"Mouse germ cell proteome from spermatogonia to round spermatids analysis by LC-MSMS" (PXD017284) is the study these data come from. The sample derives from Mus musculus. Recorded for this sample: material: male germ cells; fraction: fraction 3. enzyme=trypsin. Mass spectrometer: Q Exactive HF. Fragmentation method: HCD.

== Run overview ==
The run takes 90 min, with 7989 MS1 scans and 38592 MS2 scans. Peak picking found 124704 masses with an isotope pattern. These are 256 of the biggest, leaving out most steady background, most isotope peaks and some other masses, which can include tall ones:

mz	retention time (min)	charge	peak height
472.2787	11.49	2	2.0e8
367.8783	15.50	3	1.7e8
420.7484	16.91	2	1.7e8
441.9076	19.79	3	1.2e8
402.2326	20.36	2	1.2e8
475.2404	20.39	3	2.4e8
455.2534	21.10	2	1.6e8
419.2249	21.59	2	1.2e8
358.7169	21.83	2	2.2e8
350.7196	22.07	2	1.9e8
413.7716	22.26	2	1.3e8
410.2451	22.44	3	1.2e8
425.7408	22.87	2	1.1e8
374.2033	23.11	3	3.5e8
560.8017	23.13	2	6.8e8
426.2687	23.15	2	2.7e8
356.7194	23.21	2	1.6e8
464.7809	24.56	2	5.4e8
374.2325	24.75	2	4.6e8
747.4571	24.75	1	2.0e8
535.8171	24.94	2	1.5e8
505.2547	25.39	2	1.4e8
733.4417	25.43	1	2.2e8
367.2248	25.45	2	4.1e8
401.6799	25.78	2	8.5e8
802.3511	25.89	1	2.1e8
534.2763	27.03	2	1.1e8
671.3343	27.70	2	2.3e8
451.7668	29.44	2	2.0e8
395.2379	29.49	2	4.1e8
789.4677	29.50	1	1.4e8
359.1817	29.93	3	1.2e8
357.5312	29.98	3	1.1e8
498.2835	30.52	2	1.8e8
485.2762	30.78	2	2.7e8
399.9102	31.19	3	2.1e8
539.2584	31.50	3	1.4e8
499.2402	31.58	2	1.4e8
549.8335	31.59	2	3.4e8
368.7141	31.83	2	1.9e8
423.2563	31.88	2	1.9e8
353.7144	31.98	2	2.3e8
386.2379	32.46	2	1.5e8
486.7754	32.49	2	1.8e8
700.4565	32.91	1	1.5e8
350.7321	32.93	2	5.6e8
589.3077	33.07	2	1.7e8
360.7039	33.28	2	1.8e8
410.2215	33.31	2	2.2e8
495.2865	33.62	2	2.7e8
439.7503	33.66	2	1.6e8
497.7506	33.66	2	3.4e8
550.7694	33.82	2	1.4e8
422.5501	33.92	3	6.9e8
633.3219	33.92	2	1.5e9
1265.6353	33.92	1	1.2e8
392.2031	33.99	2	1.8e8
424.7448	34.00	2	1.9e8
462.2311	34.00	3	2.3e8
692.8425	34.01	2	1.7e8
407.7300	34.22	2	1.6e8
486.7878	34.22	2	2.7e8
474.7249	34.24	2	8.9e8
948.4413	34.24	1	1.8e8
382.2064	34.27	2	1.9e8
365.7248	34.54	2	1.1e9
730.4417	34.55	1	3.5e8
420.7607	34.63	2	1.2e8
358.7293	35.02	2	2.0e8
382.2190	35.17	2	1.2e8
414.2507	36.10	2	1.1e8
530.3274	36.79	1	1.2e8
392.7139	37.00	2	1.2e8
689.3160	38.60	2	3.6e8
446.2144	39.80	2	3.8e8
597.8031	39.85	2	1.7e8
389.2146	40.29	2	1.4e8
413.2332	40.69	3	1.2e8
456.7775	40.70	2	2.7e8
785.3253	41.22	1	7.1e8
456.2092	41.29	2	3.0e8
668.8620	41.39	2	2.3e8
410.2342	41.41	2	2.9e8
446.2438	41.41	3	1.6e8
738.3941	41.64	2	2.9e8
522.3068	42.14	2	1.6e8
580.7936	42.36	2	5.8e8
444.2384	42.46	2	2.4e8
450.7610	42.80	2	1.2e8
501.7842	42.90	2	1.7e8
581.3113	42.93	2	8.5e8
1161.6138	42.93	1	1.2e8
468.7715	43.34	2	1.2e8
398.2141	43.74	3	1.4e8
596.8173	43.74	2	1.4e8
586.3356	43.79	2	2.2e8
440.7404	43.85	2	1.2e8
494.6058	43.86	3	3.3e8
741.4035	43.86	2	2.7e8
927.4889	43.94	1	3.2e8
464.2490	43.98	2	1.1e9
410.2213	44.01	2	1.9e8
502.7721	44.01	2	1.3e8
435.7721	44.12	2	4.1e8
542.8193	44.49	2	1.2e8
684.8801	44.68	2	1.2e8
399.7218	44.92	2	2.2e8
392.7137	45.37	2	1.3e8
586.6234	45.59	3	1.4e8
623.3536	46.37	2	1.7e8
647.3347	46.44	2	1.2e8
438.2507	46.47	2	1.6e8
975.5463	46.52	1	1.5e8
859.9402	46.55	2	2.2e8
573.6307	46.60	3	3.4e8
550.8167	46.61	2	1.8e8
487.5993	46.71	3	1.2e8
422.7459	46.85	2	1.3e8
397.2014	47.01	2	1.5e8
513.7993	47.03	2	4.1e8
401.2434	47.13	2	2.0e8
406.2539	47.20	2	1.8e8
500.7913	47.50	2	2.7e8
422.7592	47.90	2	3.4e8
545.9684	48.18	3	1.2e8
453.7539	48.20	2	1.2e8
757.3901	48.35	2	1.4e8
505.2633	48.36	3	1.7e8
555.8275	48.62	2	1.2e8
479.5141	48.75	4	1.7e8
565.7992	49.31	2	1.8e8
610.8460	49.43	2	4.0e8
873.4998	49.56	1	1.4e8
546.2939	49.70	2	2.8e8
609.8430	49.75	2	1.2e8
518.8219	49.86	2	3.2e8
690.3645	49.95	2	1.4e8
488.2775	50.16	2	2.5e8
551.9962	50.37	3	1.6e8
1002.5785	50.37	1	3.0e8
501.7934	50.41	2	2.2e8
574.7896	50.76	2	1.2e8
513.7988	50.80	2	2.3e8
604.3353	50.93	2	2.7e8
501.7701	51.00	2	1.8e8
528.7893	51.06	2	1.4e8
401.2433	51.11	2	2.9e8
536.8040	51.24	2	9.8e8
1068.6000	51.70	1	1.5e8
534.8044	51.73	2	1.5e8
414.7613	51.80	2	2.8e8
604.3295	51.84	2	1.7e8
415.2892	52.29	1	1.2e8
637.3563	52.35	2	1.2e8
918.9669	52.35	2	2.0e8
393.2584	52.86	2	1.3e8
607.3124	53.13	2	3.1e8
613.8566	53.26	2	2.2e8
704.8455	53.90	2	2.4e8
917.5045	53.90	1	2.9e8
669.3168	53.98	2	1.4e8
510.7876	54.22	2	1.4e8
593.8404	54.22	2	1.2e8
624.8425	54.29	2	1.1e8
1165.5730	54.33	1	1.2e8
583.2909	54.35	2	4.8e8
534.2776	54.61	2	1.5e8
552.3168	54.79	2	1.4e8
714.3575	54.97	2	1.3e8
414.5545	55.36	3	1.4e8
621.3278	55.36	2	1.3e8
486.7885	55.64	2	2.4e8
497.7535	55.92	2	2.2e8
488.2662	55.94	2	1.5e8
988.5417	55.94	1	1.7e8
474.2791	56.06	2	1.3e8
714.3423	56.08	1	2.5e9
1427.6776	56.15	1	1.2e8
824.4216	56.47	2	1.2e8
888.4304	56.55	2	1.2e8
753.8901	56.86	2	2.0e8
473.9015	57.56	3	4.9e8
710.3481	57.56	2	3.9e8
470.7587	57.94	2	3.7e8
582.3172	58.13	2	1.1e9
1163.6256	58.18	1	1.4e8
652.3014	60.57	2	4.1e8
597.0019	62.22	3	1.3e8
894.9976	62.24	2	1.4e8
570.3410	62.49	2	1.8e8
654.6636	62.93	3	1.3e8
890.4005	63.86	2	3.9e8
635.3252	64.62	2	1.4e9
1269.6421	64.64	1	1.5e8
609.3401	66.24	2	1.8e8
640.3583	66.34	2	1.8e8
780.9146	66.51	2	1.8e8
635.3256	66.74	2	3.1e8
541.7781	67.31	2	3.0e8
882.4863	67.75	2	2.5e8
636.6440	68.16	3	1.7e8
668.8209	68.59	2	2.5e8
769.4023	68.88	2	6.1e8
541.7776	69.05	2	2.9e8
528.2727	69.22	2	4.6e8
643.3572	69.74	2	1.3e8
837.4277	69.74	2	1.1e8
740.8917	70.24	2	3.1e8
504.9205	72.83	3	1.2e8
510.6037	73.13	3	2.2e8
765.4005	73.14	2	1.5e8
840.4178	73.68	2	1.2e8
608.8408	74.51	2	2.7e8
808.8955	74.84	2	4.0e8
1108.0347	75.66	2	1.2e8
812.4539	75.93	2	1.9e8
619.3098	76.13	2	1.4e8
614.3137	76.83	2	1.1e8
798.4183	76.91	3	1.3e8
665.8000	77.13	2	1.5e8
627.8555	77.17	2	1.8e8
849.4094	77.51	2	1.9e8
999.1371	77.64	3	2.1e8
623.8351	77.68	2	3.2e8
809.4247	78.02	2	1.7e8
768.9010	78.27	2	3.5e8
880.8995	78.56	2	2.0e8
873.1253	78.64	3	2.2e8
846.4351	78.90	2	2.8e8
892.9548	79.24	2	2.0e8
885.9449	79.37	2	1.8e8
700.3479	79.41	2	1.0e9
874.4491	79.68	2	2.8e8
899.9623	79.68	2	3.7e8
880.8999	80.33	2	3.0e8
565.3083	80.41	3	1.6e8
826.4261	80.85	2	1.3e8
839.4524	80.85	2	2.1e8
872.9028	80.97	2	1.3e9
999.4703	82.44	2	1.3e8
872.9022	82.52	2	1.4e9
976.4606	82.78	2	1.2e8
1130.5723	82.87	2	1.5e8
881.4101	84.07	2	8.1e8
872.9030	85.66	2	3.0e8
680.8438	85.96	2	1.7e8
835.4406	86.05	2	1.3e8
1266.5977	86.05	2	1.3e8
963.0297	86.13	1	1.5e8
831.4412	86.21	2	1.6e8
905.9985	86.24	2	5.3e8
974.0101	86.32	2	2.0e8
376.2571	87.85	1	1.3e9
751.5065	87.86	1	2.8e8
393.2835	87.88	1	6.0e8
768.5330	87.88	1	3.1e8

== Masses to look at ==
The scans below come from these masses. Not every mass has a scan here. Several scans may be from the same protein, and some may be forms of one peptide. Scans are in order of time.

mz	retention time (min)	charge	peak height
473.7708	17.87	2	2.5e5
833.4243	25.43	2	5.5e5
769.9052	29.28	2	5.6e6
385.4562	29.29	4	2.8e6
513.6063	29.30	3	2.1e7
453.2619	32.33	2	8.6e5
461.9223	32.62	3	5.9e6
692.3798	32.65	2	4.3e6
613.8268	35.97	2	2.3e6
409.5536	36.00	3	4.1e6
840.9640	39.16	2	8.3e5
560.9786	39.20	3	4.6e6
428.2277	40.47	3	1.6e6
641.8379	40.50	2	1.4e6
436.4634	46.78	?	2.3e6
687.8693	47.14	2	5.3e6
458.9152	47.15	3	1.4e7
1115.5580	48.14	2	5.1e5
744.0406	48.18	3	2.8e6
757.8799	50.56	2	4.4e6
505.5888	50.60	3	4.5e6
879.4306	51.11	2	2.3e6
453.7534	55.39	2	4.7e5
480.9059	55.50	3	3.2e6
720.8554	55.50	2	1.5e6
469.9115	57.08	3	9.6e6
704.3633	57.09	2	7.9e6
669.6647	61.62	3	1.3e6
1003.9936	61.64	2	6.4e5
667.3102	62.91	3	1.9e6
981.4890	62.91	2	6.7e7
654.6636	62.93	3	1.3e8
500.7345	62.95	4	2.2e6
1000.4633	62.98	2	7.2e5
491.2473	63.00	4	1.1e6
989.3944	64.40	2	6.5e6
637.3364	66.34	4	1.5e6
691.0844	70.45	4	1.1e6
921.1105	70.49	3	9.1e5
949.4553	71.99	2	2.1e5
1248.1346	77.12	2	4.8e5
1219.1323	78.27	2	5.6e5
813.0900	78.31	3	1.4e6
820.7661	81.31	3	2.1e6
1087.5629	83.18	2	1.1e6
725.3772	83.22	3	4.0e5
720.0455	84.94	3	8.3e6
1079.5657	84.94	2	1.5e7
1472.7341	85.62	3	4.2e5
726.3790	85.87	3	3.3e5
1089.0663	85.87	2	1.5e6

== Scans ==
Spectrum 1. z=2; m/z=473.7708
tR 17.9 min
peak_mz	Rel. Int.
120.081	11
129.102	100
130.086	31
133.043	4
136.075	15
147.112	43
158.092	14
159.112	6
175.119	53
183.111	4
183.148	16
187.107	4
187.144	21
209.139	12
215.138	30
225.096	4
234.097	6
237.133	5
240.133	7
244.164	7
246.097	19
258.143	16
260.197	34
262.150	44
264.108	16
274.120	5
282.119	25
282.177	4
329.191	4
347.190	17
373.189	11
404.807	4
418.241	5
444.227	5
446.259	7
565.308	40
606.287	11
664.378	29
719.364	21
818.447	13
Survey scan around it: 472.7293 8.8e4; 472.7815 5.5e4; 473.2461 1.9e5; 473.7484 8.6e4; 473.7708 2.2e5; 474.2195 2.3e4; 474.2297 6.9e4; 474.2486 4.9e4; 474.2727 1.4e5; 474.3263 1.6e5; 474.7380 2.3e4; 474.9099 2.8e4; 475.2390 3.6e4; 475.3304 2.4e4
Top hit: KVLC[+57.0215]VAEK (99%)
Peak identities: 129.102 (y1-H2O); 130.086 (y1-NH3); 133.043 (C(cam) immonium); 147.112 (y1); 258.143 (y2-H2O); 347.190 (y3); 373.189 (internal VLC[+57.0215]); 444.227 (internal LC[+57.0215]VA); 446.259 (y4); 606.287 (y5); 719.364 (y6); 818.447 (y7)

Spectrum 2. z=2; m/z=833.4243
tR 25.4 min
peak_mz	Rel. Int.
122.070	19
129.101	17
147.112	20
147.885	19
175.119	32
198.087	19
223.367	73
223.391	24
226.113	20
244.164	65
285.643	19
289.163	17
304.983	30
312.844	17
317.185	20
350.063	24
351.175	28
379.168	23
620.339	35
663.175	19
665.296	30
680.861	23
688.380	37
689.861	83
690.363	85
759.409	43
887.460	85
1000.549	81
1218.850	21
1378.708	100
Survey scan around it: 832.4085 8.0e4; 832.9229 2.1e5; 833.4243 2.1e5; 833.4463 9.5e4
Top hit: ASQPSGHLQASQALNR at M+1 (90%)
Peak identities: 175.119 (y1); 289.163 (y2); 665.296 (b7); 680.861 (y13-H2O(2+)); 688.380 (y6); 689.861 (y13(2+)); 690.363 (y13(2+) 13C); 759.409 (y7); 887.460 (y8); 1000.549 (y9); 1378.708 (y13)

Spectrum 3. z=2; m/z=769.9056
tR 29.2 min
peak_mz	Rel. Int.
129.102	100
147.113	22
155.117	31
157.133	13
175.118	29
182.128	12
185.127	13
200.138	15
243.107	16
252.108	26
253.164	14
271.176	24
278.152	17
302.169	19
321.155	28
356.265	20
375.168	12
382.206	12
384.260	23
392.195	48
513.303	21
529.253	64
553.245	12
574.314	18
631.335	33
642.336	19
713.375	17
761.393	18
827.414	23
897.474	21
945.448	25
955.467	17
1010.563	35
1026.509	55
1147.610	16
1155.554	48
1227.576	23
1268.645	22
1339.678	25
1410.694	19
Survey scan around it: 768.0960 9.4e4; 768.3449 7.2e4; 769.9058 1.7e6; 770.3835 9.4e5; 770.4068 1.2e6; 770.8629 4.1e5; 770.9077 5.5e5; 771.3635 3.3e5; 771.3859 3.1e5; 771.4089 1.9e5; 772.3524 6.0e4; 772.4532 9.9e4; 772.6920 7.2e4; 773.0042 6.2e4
Top hit: KAALEAQNALHNMK (99%)
Peak identities: 129.102 (y1-H2O); 147.113 (y1); 157.133 (internal AL-CO); 182.128 (b2-H2O); 185.127 (internal AL); 200.138 (b2); 243.107 (internal QN); 252.108 (internal HN); 253.164 (b3-H2O); 271.176 (b3); 278.152 (y2); 356.265 (a4); 375.168 (y3-NH3); 384.260 (b4); 392.195 (y3); 513.303 (b5); 529.253 (y4); 574.314 (b11(2+)); 631.335 (b12(2+)); 642.336 (y5); 713.375 (y6); 761.393 (precursor-NH3(2+)); 827.414 (y7); 897.474 (b9); 955.467 (y8); 1010.563 (b10); 1026.509 (y9); 1147.610 (b11); 1155.554 (y10); 1268.645 (y11); 1339.678 (y12); 1410.694 (y13)

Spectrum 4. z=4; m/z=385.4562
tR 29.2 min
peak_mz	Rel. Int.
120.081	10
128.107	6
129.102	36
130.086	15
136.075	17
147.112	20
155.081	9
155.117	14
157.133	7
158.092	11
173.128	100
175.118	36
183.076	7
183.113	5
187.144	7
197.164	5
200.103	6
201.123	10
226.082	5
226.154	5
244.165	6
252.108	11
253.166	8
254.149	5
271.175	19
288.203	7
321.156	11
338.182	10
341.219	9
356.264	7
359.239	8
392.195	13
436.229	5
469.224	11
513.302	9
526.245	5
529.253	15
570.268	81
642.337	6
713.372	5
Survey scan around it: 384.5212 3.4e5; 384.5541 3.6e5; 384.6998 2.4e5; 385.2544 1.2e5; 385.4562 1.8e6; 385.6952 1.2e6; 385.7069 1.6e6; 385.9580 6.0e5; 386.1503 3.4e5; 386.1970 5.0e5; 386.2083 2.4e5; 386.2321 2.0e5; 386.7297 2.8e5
The same neutral mass as scan 3, at another charge and at about the same time. Shared peaks include that scan's b3, b5, y1, y3, y4, y5 and y6.
Top hit: KAALEAQNALHNMK (99%)
Peak identities: 129.102 (y1-H2O); 130.086 (y1-NH3); 147.112 (y1); 183.113 (b2-NH3); 253.166 (b3-H2O); 254.149 (b3-NH3); 271.175 (b3); 392.195 (y3); 436.229 (internal NALH); 513.302 (b5); 529.253 (y4); 642.337 (y5); 713.372 (y6)

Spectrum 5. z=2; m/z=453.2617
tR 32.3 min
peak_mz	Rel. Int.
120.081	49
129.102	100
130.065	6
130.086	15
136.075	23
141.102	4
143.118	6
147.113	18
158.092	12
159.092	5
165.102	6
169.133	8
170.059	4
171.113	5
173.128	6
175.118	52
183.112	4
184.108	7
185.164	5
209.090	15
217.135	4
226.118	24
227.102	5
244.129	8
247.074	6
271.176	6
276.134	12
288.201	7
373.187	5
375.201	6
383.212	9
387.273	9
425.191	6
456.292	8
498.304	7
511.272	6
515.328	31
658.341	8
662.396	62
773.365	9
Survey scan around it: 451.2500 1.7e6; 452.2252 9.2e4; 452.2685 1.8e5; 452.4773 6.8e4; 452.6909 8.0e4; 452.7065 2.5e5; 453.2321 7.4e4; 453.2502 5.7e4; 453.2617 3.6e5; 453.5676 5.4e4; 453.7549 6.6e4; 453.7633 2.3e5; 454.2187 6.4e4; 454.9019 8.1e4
Top hit: DKFQVLR (90%)
Peak identities: 120.081 (F immonium); 158.092 (y1-NH3); 175.118 (y1); 226.118 (b2-H2O); 227.102 (b2-NH3); 244.129 (b2); 271.176 (y2-NH3); 276.134 (internal FQ); 288.201 (y2); 373.187 (b3-H2O); 375.201 (internal FQV); 387.273 (y3); 498.304 (y4-NH3); 515.328 (y4); 662.396 (y5)

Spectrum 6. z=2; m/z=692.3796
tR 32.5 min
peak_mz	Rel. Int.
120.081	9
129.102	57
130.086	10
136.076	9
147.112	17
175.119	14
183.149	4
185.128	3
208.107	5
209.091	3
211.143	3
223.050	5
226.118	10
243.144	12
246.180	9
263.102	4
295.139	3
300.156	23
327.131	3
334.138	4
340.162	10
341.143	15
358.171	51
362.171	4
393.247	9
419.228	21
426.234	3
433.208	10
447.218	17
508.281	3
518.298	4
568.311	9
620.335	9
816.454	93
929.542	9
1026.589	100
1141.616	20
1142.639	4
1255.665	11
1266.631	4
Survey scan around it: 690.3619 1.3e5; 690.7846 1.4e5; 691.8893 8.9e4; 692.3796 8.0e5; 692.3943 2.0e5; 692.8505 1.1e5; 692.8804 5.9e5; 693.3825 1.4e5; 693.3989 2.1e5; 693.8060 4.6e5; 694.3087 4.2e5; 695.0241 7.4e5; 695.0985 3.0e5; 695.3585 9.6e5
Top hit: KNDPLPVSTVGTR (99%)
Peak identities: 175.119 (y1); 183.149 (internal PL-CO); 211.143 (internal PL); 226.118 (b2-NH3); 243.144 (b2); 327.131 (internal NDP); 340.162 (b3-H2O); 341.143 (b3-NH3); 358.171 (b3); 426.234 (b8(2+)); 568.311 (b5); 620.335 (y6); 816.454 (y8); 929.542 (y9); 1026.589 (y10); 1141.616 (y11); 1255.665 (y12)

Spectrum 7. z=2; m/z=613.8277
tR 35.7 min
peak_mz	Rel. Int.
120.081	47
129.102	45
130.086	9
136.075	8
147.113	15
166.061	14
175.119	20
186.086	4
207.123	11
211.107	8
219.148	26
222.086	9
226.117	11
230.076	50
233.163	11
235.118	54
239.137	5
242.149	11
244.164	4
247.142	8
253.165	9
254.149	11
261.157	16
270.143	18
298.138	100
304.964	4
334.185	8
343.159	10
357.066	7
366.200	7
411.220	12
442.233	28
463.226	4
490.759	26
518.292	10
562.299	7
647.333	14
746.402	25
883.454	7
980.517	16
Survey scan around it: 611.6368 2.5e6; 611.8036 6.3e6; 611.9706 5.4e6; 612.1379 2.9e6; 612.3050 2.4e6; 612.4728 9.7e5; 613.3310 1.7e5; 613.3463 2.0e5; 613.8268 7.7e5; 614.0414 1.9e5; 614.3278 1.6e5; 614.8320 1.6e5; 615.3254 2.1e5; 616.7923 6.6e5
Top hit: VFPHVEVGTNK (99%)
Peak identities: 120.081 (F immonium); 129.102 (y1-H2O); 130.086 (y1-NH3); 147.113 (y1); 219.148 (a2); 247.142 (b2); 261.157 (y2); 334.185 (internal PHV); 442.233 (y8(2+)); 463.226 (internal PHVE); 490.759 (y9(2+)); 518.292 (y5); 562.299 (internal PHVEV); 647.333 (y6); 746.402 (y7); 883.454 (y8); 980.517 (y9)

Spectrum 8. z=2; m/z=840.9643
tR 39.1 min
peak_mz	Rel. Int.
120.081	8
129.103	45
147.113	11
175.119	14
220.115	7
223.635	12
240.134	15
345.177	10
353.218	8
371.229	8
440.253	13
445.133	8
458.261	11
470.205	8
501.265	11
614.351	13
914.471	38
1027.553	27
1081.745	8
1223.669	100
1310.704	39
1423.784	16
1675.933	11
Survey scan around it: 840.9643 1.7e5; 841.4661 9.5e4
Top hit: KELSPVLTSEVHSVR (90%)
Peak identities: 175.119 (y1); 240.134 (b2-H2O); 353.218 (b3-H2O); 371.229 (b3); 440.253 (b4-H2O); 458.261 (b4); 914.471 (y8); 1027.553 (y9); 1223.669 (y11); 1310.704 (y12); 1423.784 (y13)

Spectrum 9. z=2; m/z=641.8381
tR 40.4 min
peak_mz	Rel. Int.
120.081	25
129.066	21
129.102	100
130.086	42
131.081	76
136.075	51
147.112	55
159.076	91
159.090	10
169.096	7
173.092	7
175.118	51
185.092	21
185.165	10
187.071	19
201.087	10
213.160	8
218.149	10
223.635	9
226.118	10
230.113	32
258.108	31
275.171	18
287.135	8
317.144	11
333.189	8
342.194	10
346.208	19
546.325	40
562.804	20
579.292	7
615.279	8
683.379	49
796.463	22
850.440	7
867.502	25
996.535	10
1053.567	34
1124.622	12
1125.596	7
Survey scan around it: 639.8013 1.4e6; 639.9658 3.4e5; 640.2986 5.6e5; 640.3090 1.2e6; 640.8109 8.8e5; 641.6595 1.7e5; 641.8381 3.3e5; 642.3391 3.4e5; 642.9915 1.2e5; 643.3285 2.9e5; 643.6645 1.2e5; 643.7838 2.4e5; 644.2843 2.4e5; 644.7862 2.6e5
Top hit: SAAGEALHSLAGAK (99%)
Peak identities: 129.066 (internal AG); 129.102 (y1-H2O); 130.086 (y1-NH3); 131.081 (a2); 147.112 (y1); 159.076 (b2); 173.092 (internal EA-CO); 187.071 (internal GE); 201.087 (internal EA); 218.149 (y2); 230.113 (b3); 258.108 (internal AGE); 275.171 (y3); 287.135 (b4); 333.189 (y7-H2O(2+)); 342.194 (y7(2+)); 346.208 (y4); 546.325 (y6); 562.804 (y12(2+)); 683.379 (y7); 796.463 (y8); 867.502 (y9); 1053.567 (y11)

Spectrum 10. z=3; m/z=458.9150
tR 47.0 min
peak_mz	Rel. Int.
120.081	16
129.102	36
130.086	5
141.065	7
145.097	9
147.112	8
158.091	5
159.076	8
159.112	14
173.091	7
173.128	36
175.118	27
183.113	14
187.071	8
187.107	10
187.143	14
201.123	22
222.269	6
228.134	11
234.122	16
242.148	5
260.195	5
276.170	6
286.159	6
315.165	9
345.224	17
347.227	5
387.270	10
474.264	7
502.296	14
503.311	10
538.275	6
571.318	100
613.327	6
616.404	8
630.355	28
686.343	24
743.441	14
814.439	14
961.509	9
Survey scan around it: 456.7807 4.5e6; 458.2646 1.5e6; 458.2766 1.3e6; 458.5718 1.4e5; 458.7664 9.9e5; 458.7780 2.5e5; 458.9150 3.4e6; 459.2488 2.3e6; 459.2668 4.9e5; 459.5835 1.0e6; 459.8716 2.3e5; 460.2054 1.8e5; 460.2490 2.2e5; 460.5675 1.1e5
Top hit: VSLNFKDPEAVR (99%)
Peak identities: 120.081 (F immonium); 158.091 (y1-NH3); 159.112 (a2); 173.128 (internal SL-CO); 175.118 (y1); 183.113 (internal SL-H2O); 187.107 (b2); 201.123 (internal SL); 228.134 (internal LN); 276.170 (internal FK); 286.159 (y5(2+)); 315.165 (internal SLN); 345.224 (y3); 474.264 (y4); 538.275 (y9(2+)); 571.318 (y5); 686.343 (y6); 814.439 (y7); 961.509 (y8)
Apparently also in the isolation window: ATIQDVLR (2+, m/z 458.26): 173.091 (b2); 387.270 (y3); 502.296 (y4); 630.355 (y5); 743.441 (y6)

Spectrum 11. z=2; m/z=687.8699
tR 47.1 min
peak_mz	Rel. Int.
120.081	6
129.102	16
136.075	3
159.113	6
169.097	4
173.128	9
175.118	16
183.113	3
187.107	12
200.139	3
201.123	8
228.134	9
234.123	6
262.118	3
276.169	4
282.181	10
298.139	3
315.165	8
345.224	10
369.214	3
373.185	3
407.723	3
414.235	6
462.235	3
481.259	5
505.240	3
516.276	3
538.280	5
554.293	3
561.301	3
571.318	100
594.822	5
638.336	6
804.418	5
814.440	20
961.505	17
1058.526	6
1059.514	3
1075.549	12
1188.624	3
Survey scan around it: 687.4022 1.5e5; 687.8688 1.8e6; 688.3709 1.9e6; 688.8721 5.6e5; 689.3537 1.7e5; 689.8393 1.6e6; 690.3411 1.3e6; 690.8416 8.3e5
The same neutral mass as scan 10, in a different charge state and at about the same time. Shared peaks include that scan's b2, y1, y3, y5, y7, y8 and y9(2+).
Top hit: VSLNFKDPEAVR (99%)
Peak identities: 120.081 (F immonium); 159.113 (a2); 169.097 (b2-H2O); 173.128 (internal SL-CO); 175.118 (y1); 183.113 (internal SL-H2O); 187.107 (b2); 200.139 (internal LN-CO); 201.123 (internal SL); 228.134 (internal LN); 234.123 (internal NF-CO); 262.118 (internal NF); 276.169 (internal FK); 282.181 (b3-H2O); 298.139 (internal PEA); 315.165 (internal SLN); 345.224 (y3); 407.723 (y7(2+)); 414.235 (b4); 462.235 (internal SLNF); 481.259 (y8(2+)); 505.240 (internal NFKD); 538.280 (y9(2+)); 554.293 (y5-NH3); 561.301 (b5); 571.318 (y5); 594.822 (y10(2+)); 638.336 (y11(2+)); 804.418 (b7); 814.440 (y7); 961.505 (y8); 1058.526 (y9-NH3); 1075.549 (y9); 1188.624 (y10)

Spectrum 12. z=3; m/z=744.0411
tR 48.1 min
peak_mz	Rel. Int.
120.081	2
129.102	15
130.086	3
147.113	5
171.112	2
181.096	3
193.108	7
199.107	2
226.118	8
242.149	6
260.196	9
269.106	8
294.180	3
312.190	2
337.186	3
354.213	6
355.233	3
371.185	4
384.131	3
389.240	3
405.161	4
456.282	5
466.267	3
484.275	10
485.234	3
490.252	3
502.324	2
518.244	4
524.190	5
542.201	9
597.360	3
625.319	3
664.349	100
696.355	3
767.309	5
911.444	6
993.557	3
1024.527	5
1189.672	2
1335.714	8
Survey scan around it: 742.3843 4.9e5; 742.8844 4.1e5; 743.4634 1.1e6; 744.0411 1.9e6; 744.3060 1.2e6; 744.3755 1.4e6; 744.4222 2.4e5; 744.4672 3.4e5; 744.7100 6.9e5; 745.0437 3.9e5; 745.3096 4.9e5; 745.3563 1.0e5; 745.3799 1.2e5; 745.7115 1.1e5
Top hit: HMN[+0.9840]SAPQKPTLLSQATFTEK (98%)
Peak identities: 120.081 (F immonium); 129.102 (y1-H2O); 130.086 (y1-NH3); 147.113 (y1); 269.106 (b2); 294.180 (internal PTL-H2O); 312.190 (internal PTL); 354.213 (internal PQK); 384.131 (b3); 524.190 (b5-H2O); 542.201 (b5); 625.319 (y5); 696.355 (y6); 767.309 (b7); 911.444 (y8); 1024.527 (y9); 1335.714 (y12)

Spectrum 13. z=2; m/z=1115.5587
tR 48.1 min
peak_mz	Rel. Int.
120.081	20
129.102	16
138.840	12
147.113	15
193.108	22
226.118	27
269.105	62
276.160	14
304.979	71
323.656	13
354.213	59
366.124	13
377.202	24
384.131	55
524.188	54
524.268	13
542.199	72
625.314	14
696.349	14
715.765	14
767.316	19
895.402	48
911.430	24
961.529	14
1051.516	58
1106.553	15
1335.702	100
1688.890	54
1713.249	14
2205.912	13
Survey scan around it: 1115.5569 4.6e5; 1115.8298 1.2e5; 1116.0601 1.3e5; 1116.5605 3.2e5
Same neutral mass as scan 12, at another charge and at about the same time. Shared peaks include scan 12's b3, b5, b7, y1, y5, y6, y8 and y12.
Top hit: HMN[+0.9840]SAPQKPTLLSQATFTEK (99%)
Peak identities: 120.081 (F immonium); 129.102 (y1-H2O); 147.113 (y1); 226.118 (internal PQ); 269.105 (b2); 276.160 (y2); 354.213 (internal PQK); 366.124 (b3-H2O); 377.202 (y3); 384.131 (b3); 524.188 (b5-H2O); 524.268 (y4); 542.199 (b5); 625.314 (y5); 696.349 (y6); 767.316 (b7); 895.402 (b8); 911.430 (y8); 1106.553 (precursor-H2O(2+)); 1335.702 (y12); 1688.890 (y15)

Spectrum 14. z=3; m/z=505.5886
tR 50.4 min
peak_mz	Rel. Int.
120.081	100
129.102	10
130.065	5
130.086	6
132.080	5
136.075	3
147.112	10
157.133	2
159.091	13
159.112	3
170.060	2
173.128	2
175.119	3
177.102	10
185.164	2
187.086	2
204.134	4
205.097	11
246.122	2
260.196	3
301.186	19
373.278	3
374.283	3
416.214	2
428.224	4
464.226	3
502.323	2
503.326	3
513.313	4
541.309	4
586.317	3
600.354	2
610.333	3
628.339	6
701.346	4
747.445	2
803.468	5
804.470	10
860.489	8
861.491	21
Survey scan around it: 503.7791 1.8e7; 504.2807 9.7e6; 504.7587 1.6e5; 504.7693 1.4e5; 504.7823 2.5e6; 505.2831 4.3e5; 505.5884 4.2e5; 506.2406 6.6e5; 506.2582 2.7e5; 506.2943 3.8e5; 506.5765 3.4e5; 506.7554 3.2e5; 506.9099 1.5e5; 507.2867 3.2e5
Top hit: RPSSISWDGLDPGK (99%)
Peak identities: 129.102 (y1-H2O); 130.086 (y1-NH3); 147.112 (y1); 159.091 (W immonium); 204.134 (y2); 301.186 (y3); 416.214 (y4); 428.224 (b4); 513.313 (a5); 541.309 (b5); 586.317 (y6); 610.333 (b6-H2O); 628.339 (b6); 701.346 (y7)

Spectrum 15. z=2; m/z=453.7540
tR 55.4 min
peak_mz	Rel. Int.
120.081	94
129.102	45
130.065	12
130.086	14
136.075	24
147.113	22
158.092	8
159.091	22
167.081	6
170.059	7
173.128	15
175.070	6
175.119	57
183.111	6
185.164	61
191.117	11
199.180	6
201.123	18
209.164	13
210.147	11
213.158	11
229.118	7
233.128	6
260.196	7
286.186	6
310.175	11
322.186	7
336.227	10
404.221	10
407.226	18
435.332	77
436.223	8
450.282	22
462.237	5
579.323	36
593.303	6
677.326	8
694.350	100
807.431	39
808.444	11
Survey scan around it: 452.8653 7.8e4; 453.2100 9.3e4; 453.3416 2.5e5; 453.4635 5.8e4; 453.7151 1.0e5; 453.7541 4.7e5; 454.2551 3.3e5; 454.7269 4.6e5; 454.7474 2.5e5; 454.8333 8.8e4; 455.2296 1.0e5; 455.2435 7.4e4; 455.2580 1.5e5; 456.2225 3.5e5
Top hit: LVDEKFR (90%); or VLDEKFR (10%)
Two adjacent residues could be the other way round.
Peak identities (top candidate): 120.081 (F immonium); 158.092 (y1-NH3); 175.119 (y1); 185.164 (a2); 213.158 (b2); 310.175 (b3-H2O); 322.186 (y2); 450.282 (y3); 579.323 (y4); 677.326 (y5-NH3); 694.350 (y5)

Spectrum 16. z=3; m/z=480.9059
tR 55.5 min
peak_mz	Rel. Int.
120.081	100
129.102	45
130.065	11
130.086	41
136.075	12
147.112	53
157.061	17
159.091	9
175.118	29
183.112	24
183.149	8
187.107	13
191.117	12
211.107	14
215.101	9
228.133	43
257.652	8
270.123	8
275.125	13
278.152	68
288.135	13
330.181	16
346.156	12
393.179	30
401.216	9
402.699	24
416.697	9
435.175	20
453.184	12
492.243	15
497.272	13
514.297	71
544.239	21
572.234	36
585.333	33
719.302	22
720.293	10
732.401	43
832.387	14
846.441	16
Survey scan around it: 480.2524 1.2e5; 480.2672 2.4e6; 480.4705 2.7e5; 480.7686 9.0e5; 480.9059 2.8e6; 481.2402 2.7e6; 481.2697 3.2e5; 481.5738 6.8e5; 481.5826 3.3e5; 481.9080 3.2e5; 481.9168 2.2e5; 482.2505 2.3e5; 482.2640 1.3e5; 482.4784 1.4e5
Top hit: EWHHFLVVN[+0.9840]MK (99%)
Peak identities: 120.081 (F immonium); 129.102 (y1-H2O); 130.086 (y1-NH3); 147.112 (y1); 159.091 (W immonium); 187.107 (internal VN[+0.9840]-CO); 215.101 (internal VN[+0.9840]); 275.125 (internal HH); 278.152 (y2); 288.135 (a2); 330.181 (y8(3+)); 393.179 (y3); 416.697 (b6-H2O(2+)); 435.175 (b3-H2O); 453.184 (b3); 492.243 (y4); 572.234 (b4-H2O); 719.302 (b5-H2O); 832.387 (b6-H2O)

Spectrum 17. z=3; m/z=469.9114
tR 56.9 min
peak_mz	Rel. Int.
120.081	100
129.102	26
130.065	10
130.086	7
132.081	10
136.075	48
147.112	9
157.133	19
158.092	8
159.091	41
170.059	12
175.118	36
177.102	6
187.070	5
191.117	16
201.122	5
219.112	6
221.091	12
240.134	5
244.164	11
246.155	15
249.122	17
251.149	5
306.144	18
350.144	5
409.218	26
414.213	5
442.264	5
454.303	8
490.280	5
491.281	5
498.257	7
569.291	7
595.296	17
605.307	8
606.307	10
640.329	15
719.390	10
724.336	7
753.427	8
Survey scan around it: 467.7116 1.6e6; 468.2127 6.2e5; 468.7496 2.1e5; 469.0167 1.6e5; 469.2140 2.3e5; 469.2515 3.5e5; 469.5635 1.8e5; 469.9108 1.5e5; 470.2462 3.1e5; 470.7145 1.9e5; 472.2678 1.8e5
Top hit: AIKELEEWYAR (99%)
Peak identities: 136.075 (Y immonium); 157.133 (a2); 158.092 (y1-NH3); 159.091 (W immonium); 175.118 (y1); 246.155 (y2); 409.218 (y3); 442.264 (b4); 595.296 (y4); 724.336 (y5)

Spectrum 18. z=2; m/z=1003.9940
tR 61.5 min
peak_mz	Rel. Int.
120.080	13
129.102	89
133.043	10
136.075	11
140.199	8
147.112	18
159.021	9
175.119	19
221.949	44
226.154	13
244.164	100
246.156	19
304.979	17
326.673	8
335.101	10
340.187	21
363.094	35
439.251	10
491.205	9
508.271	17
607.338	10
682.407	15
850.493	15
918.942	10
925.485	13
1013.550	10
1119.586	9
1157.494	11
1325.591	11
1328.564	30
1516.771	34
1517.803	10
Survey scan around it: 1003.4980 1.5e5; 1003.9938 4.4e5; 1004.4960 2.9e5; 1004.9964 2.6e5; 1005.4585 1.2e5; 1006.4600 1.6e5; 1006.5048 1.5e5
Top hit: SN[+0.9840]C[+57.0215]KPSTFAYPAPLEVPK (85%)
Peak identities: 120.080 (F immonium); 129.102 (y1-H2O); 133.043 (C(cam) immonium); 136.075 (Y immonium); 147.112 (y1); 226.154 (y2-H2O); 244.164 (y2); 335.101 (a3); 340.187 (internal PLE); 363.094 (b3); 439.251 (internal PLEV); 508.271 (internal PAPLE); 607.338 (y11-H2O(2+)); 682.407 (y6); 850.493 (y8); 1013.550 (y9); 1157.494 (b10); 1325.591 (b12); 1516.771 (y14)

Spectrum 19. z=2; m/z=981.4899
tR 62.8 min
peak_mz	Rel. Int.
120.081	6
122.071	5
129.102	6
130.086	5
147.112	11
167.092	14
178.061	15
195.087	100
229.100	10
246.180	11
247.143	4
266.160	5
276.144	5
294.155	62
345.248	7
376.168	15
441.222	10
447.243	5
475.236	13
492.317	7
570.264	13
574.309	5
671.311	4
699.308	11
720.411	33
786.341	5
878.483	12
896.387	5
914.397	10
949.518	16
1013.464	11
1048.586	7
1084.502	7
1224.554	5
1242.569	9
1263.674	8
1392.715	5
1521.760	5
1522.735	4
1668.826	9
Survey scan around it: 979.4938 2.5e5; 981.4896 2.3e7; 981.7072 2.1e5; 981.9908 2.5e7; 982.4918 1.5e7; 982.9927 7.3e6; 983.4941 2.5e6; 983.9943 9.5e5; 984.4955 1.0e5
Top hit: GHVFEESQVAGTPMFVVK (99%)
Peak identities: 120.081 (F immonium); 129.102 (y1-H2O); 130.086 (y1-NH3); 147.112 (y1); 167.092 (a2); 195.087 (b2); 229.100 (internal PM); 246.180 (y2); 247.143 (internal VF); 266.160 (a3); 276.144 (b3-H2O); 294.155 (b3); 345.248 (y3); 376.168 (internal PMF); 441.222 (b4); 475.236 (internal PMFV); 492.317 (y4); 570.264 (b5); 671.311 (a6); 699.308 (b6); 720.411 (y6); 786.341 (b7); 878.483 (y8); 896.387 (b8-H2O); 914.397 (b8); 949.518 (y9); 1013.464 (b9); 1048.586 (y10); 1084.502 (b10); 1224.554 (b12-H2O); 1242.569 (b12); 1263.674 (y12); 1392.715 (y13); 1521.760 (y14); 1668.826 (y15)

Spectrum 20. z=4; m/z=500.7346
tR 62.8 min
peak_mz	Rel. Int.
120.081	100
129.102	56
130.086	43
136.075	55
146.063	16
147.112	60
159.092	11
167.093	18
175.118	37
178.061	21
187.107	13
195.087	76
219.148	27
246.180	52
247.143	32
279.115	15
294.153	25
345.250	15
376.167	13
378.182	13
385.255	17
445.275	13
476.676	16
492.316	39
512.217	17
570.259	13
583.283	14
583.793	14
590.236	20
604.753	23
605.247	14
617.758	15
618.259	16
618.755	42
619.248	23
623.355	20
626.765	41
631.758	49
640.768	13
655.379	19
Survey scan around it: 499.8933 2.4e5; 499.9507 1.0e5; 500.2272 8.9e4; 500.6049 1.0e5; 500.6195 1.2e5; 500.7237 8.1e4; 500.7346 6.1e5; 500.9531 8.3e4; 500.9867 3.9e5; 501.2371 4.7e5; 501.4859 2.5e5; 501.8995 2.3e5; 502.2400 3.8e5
Compared with scan 19, the neutral mass is about 37.94 Da heavier. Recurring here: that scan's b2, b3, b5, y1, y2, y3 and y4.
Top hit: GHVFEESQVAGTPMFVVK + a calcium ion in place of two protons (+37.947 Da) (site open) (90%)
Peak identities: 120.081 (F immonium); 129.102 (y1-H2O); 130.086 (y1-NH3); 147.112 (y1); 167.093 (a2); 195.087 (b2); 219.148 (internal VF-CO); 246.180 (y2); 247.143 (internal VF); 279.115 (internal MF); 294.153 (b3); 345.250 (y3); 376.167 (internal PMF); 378.182 (internal MFV); 476.676 (b8(2+)); 492.316 (y4); 570.259 (b5); 590.236 (b11(2+)); 623.355 (y5); 631.758 (b12-H2O(2+)); 640.768 (b12(2+))

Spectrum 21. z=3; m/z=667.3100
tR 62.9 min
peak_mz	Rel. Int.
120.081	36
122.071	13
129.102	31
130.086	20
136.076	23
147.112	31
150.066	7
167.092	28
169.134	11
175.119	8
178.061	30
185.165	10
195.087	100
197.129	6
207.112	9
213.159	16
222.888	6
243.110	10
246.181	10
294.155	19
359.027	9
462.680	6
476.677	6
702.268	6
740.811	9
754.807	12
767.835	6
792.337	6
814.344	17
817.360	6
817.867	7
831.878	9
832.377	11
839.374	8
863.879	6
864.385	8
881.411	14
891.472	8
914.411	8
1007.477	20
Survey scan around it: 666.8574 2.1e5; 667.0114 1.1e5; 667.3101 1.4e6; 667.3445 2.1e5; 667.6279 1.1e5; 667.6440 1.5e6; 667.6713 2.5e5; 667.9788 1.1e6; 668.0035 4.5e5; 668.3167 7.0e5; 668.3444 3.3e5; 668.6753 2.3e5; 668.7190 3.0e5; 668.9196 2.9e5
Top hit: GHVFEESQVAGTPMFVVK, carrying a calcium ion in place of two protons (+37.947 Da) at an undetermined site (40%)
Peak identities: 120.081 (F immonium); 129.102 (y1-H2O); 130.086 (y1-NH3); 147.112 (y1); 167.092 (a2); 195.087 (b2); 246.181 (y2); 294.155 (b3); 476.677 (b8(2+)); 754.807 (b14(2+))

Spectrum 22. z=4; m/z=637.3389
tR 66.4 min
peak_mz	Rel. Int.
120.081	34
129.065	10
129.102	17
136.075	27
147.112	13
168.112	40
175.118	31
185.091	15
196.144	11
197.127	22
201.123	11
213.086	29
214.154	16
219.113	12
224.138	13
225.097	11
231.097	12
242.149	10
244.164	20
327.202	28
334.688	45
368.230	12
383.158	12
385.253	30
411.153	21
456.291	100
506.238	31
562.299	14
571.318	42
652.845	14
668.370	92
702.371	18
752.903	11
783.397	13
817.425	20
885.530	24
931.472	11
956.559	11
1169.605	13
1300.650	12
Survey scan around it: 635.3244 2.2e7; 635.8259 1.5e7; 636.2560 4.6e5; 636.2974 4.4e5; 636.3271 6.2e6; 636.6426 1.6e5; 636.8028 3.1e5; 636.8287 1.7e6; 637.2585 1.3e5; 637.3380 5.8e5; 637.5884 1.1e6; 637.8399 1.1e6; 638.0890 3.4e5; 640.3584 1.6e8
Top hit: QLLSHMGSTRPLVTELDPDAPIR (90%)
Peak identities: 175.118 (y1); 185.091 (internal DP-CO); 201.123 (internal LS); 213.086 (internal DP); 214.154 (a2); 224.138 (b2-H2O); 225.097 (internal SH); 231.097 (internal TE); 242.149 (b2); 334.688 (y6(2+)); 368.230 (y3-NH3); 385.253 (y3); 456.291 (y4); 562.299 (b5-NH3); 571.318 (y5); 652.845 (b12-NH3(2+)); 668.370 (y6); 752.903 (b14-NH3(2+)); 783.397 (y7); 817.425 (b15-NH3(2+)); 931.472 (b17-NH3(2+))

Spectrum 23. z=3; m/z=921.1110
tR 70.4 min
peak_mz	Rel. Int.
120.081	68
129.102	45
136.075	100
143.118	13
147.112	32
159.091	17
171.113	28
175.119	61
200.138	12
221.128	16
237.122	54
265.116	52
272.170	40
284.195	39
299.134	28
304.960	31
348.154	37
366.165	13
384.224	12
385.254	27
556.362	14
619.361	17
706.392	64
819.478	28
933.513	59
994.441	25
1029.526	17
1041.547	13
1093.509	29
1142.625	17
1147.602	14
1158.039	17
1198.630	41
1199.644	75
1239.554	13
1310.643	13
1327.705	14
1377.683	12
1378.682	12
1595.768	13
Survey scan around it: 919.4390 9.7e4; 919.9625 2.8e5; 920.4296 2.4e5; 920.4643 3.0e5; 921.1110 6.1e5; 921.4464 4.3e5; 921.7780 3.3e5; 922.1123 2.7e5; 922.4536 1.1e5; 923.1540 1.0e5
Top hit: LGLYTNTEHHSMTEDVNLSTVMLR (90%)
Peak identities: 136.075 (Y immonium); 143.118 (a2); 171.113 (b2); 175.119 (y1); 284.195 (b3); 619.361 (y5); 706.392 (y6); 819.478 (y7); 933.513 (y8); 1147.602 (y10); 1158.039 (y20(2+)); 1239.554 (y21(2+)); 1377.683 (y12); 1378.682 (y12 13C); 1595.768 (y14)

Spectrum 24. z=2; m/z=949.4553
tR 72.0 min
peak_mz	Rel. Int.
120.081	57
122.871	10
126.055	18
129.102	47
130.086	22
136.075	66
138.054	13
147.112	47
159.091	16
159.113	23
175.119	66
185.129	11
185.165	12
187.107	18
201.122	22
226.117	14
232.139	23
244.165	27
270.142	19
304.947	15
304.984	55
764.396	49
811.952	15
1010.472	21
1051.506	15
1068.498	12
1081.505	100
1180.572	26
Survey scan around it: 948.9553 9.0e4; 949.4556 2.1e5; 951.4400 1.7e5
Top hit: SVSENSLVAMDFSGQIGR at M+1 (90%)
Peak identities: 120.081 (F immonium); 159.113 (a2); 175.119 (y1); 187.107 (b2); 201.122 (internal SL); 232.139 (y2); 764.396 (y7); 1010.472 (y9); 1081.505 (y10); 1180.572 (y11)

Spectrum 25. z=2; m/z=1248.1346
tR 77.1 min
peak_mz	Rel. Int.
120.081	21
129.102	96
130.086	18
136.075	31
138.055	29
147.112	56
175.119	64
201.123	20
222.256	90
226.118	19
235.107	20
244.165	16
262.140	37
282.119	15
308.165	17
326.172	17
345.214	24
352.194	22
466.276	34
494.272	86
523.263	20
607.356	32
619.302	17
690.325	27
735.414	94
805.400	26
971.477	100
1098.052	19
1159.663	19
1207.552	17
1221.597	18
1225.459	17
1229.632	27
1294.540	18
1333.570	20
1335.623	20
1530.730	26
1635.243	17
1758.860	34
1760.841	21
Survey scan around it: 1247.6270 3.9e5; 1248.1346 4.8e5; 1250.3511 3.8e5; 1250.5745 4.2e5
Top hit: IVSGHLQPNLVDLC[+57.0215]ASVAELDDK at M+2 (90%)
Peak identities: 129.102 (y1-H2O); 130.086 (y1-NH3); 147.112 (y1); 262.140 (y2); 282.119 (internal SGH); 466.276 (a5); 494.272 (b5); 607.356 (b6); 619.302 (y5); 690.325 (y6); 735.414 (b7); 1335.623 (y12); 1530.730 (y14-NH3); 1758.860 (y16)

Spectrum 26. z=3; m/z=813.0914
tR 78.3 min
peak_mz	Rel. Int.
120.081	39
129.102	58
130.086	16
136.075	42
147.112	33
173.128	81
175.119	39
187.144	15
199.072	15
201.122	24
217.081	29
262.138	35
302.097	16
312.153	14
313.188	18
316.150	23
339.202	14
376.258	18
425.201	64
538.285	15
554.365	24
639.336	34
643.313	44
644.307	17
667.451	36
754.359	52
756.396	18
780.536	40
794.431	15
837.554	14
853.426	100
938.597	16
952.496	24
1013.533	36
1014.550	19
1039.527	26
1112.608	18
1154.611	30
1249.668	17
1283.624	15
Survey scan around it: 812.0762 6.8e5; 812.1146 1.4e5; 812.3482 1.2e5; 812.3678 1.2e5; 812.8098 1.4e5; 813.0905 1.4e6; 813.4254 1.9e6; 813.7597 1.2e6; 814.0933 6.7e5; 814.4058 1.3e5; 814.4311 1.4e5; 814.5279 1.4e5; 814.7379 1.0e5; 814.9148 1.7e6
Top hit: KLLAQLLGTSEEDSVVDTIYDK (99%)
Peak identities: 129.102 (y1-H2O); 130.086 (y1-NH3); 136.075 (Y immonium); 147.112 (y1); 199.072 (internal SE-H2O); 217.081 (internal SE); 262.138 (y2); 313.188 (internal LAQ); 316.150 (internal VDT); 425.201 (y3); 538.285 (y4); 554.365 (b5); 639.336 (y5); 667.451 (b6); 754.359 (y6); 780.536 (b7); 837.554 (b8); 853.426 (y7); 938.597 (b9); 952.496 (y8); 1039.527 (y9)

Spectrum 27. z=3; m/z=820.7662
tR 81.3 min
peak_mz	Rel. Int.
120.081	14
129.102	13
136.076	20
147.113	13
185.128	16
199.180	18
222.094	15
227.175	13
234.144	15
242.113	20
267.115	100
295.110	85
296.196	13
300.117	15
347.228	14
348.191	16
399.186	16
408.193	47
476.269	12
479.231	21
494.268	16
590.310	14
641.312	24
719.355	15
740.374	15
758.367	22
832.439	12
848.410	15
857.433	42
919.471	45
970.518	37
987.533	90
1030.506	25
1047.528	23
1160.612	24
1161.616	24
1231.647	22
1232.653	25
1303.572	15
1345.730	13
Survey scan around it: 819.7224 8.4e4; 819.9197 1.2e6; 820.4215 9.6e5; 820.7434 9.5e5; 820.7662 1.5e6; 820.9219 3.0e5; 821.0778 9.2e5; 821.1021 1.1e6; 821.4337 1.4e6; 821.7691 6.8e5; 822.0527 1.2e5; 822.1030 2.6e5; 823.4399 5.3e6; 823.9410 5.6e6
Top hit: LN[+0.9840]SNTQVVLLSATMPSDVLEVTK (55%); or LNSN[+0.9840]TQVVLLSATMPSDVLEVTK (30%)
Positional isomers that this scan does not fully resolve.
Peak identities (top candidate): 129.102 (y1-H2O); 147.113 (y1); 300.117 (internal PSD); 347.228 (y3); 399.186 (internal PSDV); 476.269 (y4); 494.268 (y9(2+)); 641.312 (internal PSDVLE); 758.367 (b7); 857.433 (b8); 970.518 (b9); 987.533 (y9)

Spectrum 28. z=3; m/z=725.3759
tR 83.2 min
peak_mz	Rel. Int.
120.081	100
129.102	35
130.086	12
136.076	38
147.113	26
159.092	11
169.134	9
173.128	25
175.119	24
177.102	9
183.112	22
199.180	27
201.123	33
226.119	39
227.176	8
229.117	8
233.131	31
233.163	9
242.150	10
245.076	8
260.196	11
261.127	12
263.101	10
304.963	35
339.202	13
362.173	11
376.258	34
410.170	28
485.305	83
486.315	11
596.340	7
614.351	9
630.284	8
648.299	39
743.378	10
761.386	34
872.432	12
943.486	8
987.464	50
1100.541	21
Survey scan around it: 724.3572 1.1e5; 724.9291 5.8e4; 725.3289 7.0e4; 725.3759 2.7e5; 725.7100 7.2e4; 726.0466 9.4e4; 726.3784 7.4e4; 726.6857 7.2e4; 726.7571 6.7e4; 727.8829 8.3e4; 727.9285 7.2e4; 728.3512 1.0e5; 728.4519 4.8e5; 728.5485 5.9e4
Top hit: M[+15.9949]ITSAAGIISLLDEEEPQLK (99%)
Peak identities: 129.102 (y1-H2O); 130.086 (y1-NH3); 147.113 (y1); 173.128 (internal IS-CO); 183.112 (internal IS-H2O); 199.180 (internal II-CO); 201.123 (internal IS); 226.119 (internal PQ); 227.176 (internal II); 229.117 (internal LD); 233.131 (a2); 242.150 (internal QL); 245.076 (internal DE); 260.196 (y2); 261.127 (b2); 339.202 (internal PQL); 362.173 (b3); 485.305 (y4); 596.340 (y5-H2O); 614.351 (y5); 630.284 (b7-H2O); 648.299 (b7); 743.378 (b8-H2O); 761.386 (b8); 872.432 (y7); 943.486 (b10-H2O); 987.464 (y8); 1100.541 (y9)

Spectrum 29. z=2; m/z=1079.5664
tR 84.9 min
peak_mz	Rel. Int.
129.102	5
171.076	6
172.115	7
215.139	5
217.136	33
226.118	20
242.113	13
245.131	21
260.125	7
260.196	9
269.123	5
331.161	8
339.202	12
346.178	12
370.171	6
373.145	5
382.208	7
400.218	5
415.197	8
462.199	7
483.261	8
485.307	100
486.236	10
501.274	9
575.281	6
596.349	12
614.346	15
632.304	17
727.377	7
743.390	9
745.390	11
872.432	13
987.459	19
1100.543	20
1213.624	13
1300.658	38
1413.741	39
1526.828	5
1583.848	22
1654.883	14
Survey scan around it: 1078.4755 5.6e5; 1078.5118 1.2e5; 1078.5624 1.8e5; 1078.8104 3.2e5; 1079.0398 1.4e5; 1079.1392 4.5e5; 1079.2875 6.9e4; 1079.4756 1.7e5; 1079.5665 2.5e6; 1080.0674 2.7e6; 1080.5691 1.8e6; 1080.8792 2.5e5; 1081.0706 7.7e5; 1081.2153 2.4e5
Relative to scan 28, the neutral mass is about 15.99 Da lighter. Shared peaks include that scan's y2, y4, y5, y7, y8 and y9. Shifted by that mass: that scan's b3 to 346.178, b7 to 632.304, b8 to 745.390.
Top hit: MITSAAGIISLLDEEEPQLK (99%)
Peak identities: 129.102 (y1-H2O); 215.139 (internal IT); 217.136 (a2); 226.118 (internal PQ); 242.113 (internal TSA-H2O); 245.131 (b2); 260.125 (internal TSA); 260.196 (y2); 331.161 (internal TSAA); 339.202 (internal PQL); 346.178 (b3); 415.197 (b4-H2O); 485.307 (y4); 486.236 (b5-H2O); 575.281 (b6); 614.346 (y5); 632.304 (b7); 727.377 (b8-H2O); 743.390 (y6); 745.390 (b8); 872.432 (y7); 987.459 (y8); 1100.543 (y9); 1213.624 (y10); 1300.658 (y11); 1413.741 (y12); 1526.828 (y13); 1583.848 (y14); 1654.883 (y15)

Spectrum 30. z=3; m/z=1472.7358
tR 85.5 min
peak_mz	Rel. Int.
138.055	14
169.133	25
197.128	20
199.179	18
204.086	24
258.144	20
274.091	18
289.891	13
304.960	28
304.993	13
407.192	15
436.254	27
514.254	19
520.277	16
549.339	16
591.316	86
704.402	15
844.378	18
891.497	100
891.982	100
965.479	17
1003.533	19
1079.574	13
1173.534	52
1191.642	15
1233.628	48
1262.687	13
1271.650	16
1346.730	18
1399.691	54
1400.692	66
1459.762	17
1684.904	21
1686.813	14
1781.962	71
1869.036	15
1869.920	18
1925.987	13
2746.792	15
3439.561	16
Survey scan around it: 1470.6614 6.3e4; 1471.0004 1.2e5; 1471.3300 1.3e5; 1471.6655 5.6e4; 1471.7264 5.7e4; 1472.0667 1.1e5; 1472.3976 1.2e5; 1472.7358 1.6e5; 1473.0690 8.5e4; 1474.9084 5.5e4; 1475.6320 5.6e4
Top hit: LLPVYEQGSHFQPSTVEMVDGETSPPQLLTEADLIALMEK at M+3 (90%)
Peak identities: 169.133 (internal PV-CO); 197.128 (internal PV); 199.179 (a2); 258.144 (y2-H2O); 407.192 (y3); 436.254 (internal PPQL); 520.277 (y4); 549.339 (internal PPQLL); 591.316 (y5); 704.402 (y6); 891.497 (y16(2+)); 1003.533 (y9); 1233.628 (y11); 1271.650 (b11); 1346.730 (y12); 1399.691 (b12); 1400.692 (b12 13C); 1684.904 (y15); 1781.962 (y16); 1869.036 (y17)

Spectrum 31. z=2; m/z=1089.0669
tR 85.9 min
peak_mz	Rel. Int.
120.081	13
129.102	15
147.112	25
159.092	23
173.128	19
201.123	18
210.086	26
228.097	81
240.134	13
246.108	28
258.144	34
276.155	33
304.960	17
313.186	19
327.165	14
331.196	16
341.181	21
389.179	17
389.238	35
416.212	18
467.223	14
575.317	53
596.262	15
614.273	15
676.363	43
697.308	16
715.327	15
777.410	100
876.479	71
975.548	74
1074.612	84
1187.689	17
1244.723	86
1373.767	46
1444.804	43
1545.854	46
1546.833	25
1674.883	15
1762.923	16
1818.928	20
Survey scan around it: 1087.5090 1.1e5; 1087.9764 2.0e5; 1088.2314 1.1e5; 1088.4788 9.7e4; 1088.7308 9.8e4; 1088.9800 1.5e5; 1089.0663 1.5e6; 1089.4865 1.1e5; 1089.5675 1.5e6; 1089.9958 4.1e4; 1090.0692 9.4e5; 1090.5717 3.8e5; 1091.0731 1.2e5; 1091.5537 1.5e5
Top hit: ASSLGSETAEGIVVVTTWIEK (99%)
Peak identities: 129.102 (y1-H2O); 147.112 (y1); 159.092 (W immonium); 173.128 (internal SL-CO); 201.123 (internal SL); 228.097 (b3-H2O); 246.108 (b3); 258.144 (y2-H2O); 276.155 (y2); 341.181 (b4-H2O); 389.179 (internal TTW); 389.238 (y3); 416.212 (b5); 575.317 (y4); 614.273 (b7-H2O); 676.363 (y5); 715.327 (b8-H2O); 777.410 (y6); 876.479 (y7); 975.548 (y8); 1074.612 (y9); 1187.689 (y10); 1244.723 (y11); 1373.767 (y12); 1444.804 (y13); 1545.854 (y14); 1674.883 (y15); 1818.928 (y17)

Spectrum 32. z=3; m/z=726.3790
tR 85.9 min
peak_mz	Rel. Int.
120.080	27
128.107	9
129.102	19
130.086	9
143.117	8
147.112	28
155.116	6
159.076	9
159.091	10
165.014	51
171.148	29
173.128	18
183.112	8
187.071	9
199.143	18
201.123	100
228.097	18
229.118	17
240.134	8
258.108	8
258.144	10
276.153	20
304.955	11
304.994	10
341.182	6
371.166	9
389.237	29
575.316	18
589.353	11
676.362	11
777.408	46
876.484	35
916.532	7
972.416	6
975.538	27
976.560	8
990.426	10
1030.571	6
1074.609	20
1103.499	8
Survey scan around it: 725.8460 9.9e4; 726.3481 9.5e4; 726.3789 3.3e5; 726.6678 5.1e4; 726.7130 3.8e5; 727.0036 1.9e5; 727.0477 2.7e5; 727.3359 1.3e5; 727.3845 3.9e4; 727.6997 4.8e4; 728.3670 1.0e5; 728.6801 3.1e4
The same neutral mass as scan 31, in a different charge state and at about the same time. The peaks in common include scan 31's y2, y3, y4, y5, y6, y7, y8 and y9.
Top hit: ASSLGSETAEGIVVVTTWIEK (99%)
Peak identities: 129.102 (y1-H2O); 130.086 (y1-NH3); 147.112 (y1); 159.076 (b2); 159.091 (W immonium); 171.148 (internal VV-CO); 173.128 (internal SL-CO); 183.112 (internal SL-H2O); 187.071 (internal EG); 199.143 (internal VV); 201.123 (internal SL); 228.097 (b3-H2O); 258.108 (internal AEG); 258.144 (y2-H2O); 276.153 (y2); 341.182 (b4-H2O); 389.237 (y3); 575.316 (y4); 676.362 (y5); 777.408 (y6); 876.484 (y7); 972.416 (b11-H2O); 975.538 (y8); 990.426 (b11); 1074.609 (y9); 1103.499 (b12)

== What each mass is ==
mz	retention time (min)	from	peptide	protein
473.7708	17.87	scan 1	KVLC[+57.0215]VAEK	Top3a
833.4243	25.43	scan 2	ASQPSGHLQASQALNR at M+1	Top3a
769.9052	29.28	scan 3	KAALEAQNALHNMK	Celf1
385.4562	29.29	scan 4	KAALEAQNALHNMK	Celf1
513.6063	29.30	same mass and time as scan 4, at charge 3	KAALEAQNALHNMK	Celf1
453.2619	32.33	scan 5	DKFQVLR	Top3a
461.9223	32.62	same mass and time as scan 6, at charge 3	KNDPLPVSTVGTR	IntS13
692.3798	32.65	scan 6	KNDPLPVSTVGTR	IntS13
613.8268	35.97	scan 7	VFPHVEVGTNK	Atad2
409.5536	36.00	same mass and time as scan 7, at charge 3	VFPHVEVGTNK	Atad2
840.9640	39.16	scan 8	KELSPVLTSEVHSVR	IntS13
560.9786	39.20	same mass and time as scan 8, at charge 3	KELSPVLTSEVHSVR	IntS13
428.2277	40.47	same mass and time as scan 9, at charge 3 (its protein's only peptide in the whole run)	SAAGEALHSLAGAK	Pex10 (rests on one peptide)
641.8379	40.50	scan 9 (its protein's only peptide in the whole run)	SAAGEALHSLAGAK	Pex10 (rests on one peptide)
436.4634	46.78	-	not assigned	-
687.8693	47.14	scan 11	VSLNFKDPEAVR	Mettl16
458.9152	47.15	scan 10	VSLNFKDPEAVR	Mettl16
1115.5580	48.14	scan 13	HMN[+0.9840]SAPQKPTLLSQATFTEK	Nup107
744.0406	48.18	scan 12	HMN[+0.9840]SAPQKPTLLSQATFTEK	Nup107
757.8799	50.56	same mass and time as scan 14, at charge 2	RPSSISWDGLDPGK	Pebp1
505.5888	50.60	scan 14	RPSSISWDGLDPGK	Pebp1
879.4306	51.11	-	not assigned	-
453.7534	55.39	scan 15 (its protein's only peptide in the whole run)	LVDEKFR	Mns1 (rests on one peptide)
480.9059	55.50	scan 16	EWHHFLVVN[+0.9840]MK	Pebp1 (or a close relative)
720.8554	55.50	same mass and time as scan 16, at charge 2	EWHHFLVVN[+0.9840]MK	Pebp1 (or a close relative)
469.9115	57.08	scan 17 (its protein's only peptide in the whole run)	AIKELEEWYAR	Clta (rests on one peptide)
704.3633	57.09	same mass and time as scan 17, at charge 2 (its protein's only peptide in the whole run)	AIKELEEWYAR	Clta (rests on one peptide)
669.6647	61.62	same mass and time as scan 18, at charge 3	SN[+0.9840]C[+57.0215]KPSTFAYPAPLEVPK	Psmd1
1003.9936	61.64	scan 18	SN[+0.9840]C[+57.0215]KPSTFAYPAPLEVPK	Psmd1
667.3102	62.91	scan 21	GHVFEESQVAGTPMFVVK plus a calcium ion in place of two protons (+37.947 Da), site not determined (only a guess)	Eef2, if the peptide is right
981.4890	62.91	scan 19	GHVFEESQVAGTPMFVVK	Eef2
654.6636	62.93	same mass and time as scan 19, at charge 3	GHVFEESQVAGTPMFVVK	Eef2
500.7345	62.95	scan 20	GHVFEESQVAGTPMFVVK plus a calcium ion in place of two protons (+37.947 Da), site not determined	Eef2
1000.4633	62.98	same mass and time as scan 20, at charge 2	GHVFEESQVAGTPMFVVK, carrying a calcium ion in place of two protons (+37.947 Da) at an undetermined site	Eef2
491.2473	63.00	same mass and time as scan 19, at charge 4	GHVFEESQVAGTPMFVVK	Eef2
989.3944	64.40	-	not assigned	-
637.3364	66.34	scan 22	QLLSHMGSTRPLVTELDPDAPIR	Nup107
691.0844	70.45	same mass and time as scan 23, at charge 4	LGLYTNTEHHSMTEDVNLSTVMLR	Nup107
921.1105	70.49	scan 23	LGLYTNTEHHSMTEDVNLSTVMLR	Nup107
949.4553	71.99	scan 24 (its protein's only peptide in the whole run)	SVSENSLVAMDFSGQIGR at M+1	Grb10 (rests on one peptide)
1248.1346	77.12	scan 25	IVSGHLQPNLVDLC[+57.0215]ASVAELDDK at M+2	Nup93
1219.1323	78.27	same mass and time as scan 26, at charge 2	KLLAQLLGTSEEDSVVDTIYDK	Myg1
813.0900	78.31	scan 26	KLLAQLLGTSEEDSVVDTIYDK	Myg1
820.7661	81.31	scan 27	LN[+0.9840]SNTQVVLLSATMPSDVLEVTK (site uncertain)	Eif4a1
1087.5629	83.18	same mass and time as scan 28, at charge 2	M[+15.9949]ITSAAGIISLLDEEEPQLK	Psmd1
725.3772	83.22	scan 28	M[+15.9949]ITSAAGIISLLDEEEPQLK	Psmd1
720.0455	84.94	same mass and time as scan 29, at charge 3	MITSAAGIISLLDEEEPQLK	Psmd1
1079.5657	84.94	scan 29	MITSAAGIISLLDEEEPQLK	Psmd1
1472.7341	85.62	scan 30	LLPVYEQGSHFQPSTVEMVDGETSPPQLLTEADLIALMEK at M+3	Top3a
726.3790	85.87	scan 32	ASSLGSETAEGIVVVTTWIEK	Mettl16
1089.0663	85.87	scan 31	ASSLGSETAEGIVVVTTWIEK	Mettl16

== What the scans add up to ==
- Scans 1, 2, 5 and 30: 4 peptides of DNA topoisomerase 3-alpha (Top3a, O70157). These scans cover residues 35-42, 490-529, 601-607 and 759-774 of its 1003 residues.
- Scans 6 and 8: 2 peptides of Integrator complex subunit 13 (IntS13, Q8QZV7). These scans cover residues 224-238 and 507-519 of its 732 residues.
- Scans 10, 11, 31 and 32: 2 peptides of RNA N(6)-adenosine-methyltransferase METTL16 (Mettl16, Q9CQG2). These scans cover residues 42-53 and 328-348 of its 553 residues.
- Scans 12, 13, 22 and 23: 3 peptides of Nuclear pore complex protein Nup107 (Nup107, Q8BH74). These scans cover residues 120-143, 309-331 and 767-786 of its 926 residues.
- Scans 14 and 16: 2 peptides of Phosphatidylethanolamine-binding protein 1 (Pebp1, P70296). These scans cover residues 49-62 and 83-93 of its 187 residues. 1 of the peptides could also come from a close relative.
- Scans 18, 28 and 29: 2 peptides of 26S proteasome non-ATPase regulatory subunit 1 (Psmd1, Q3TXS7). These scans cover residues 1-20 and 804-821 of its 953 residues.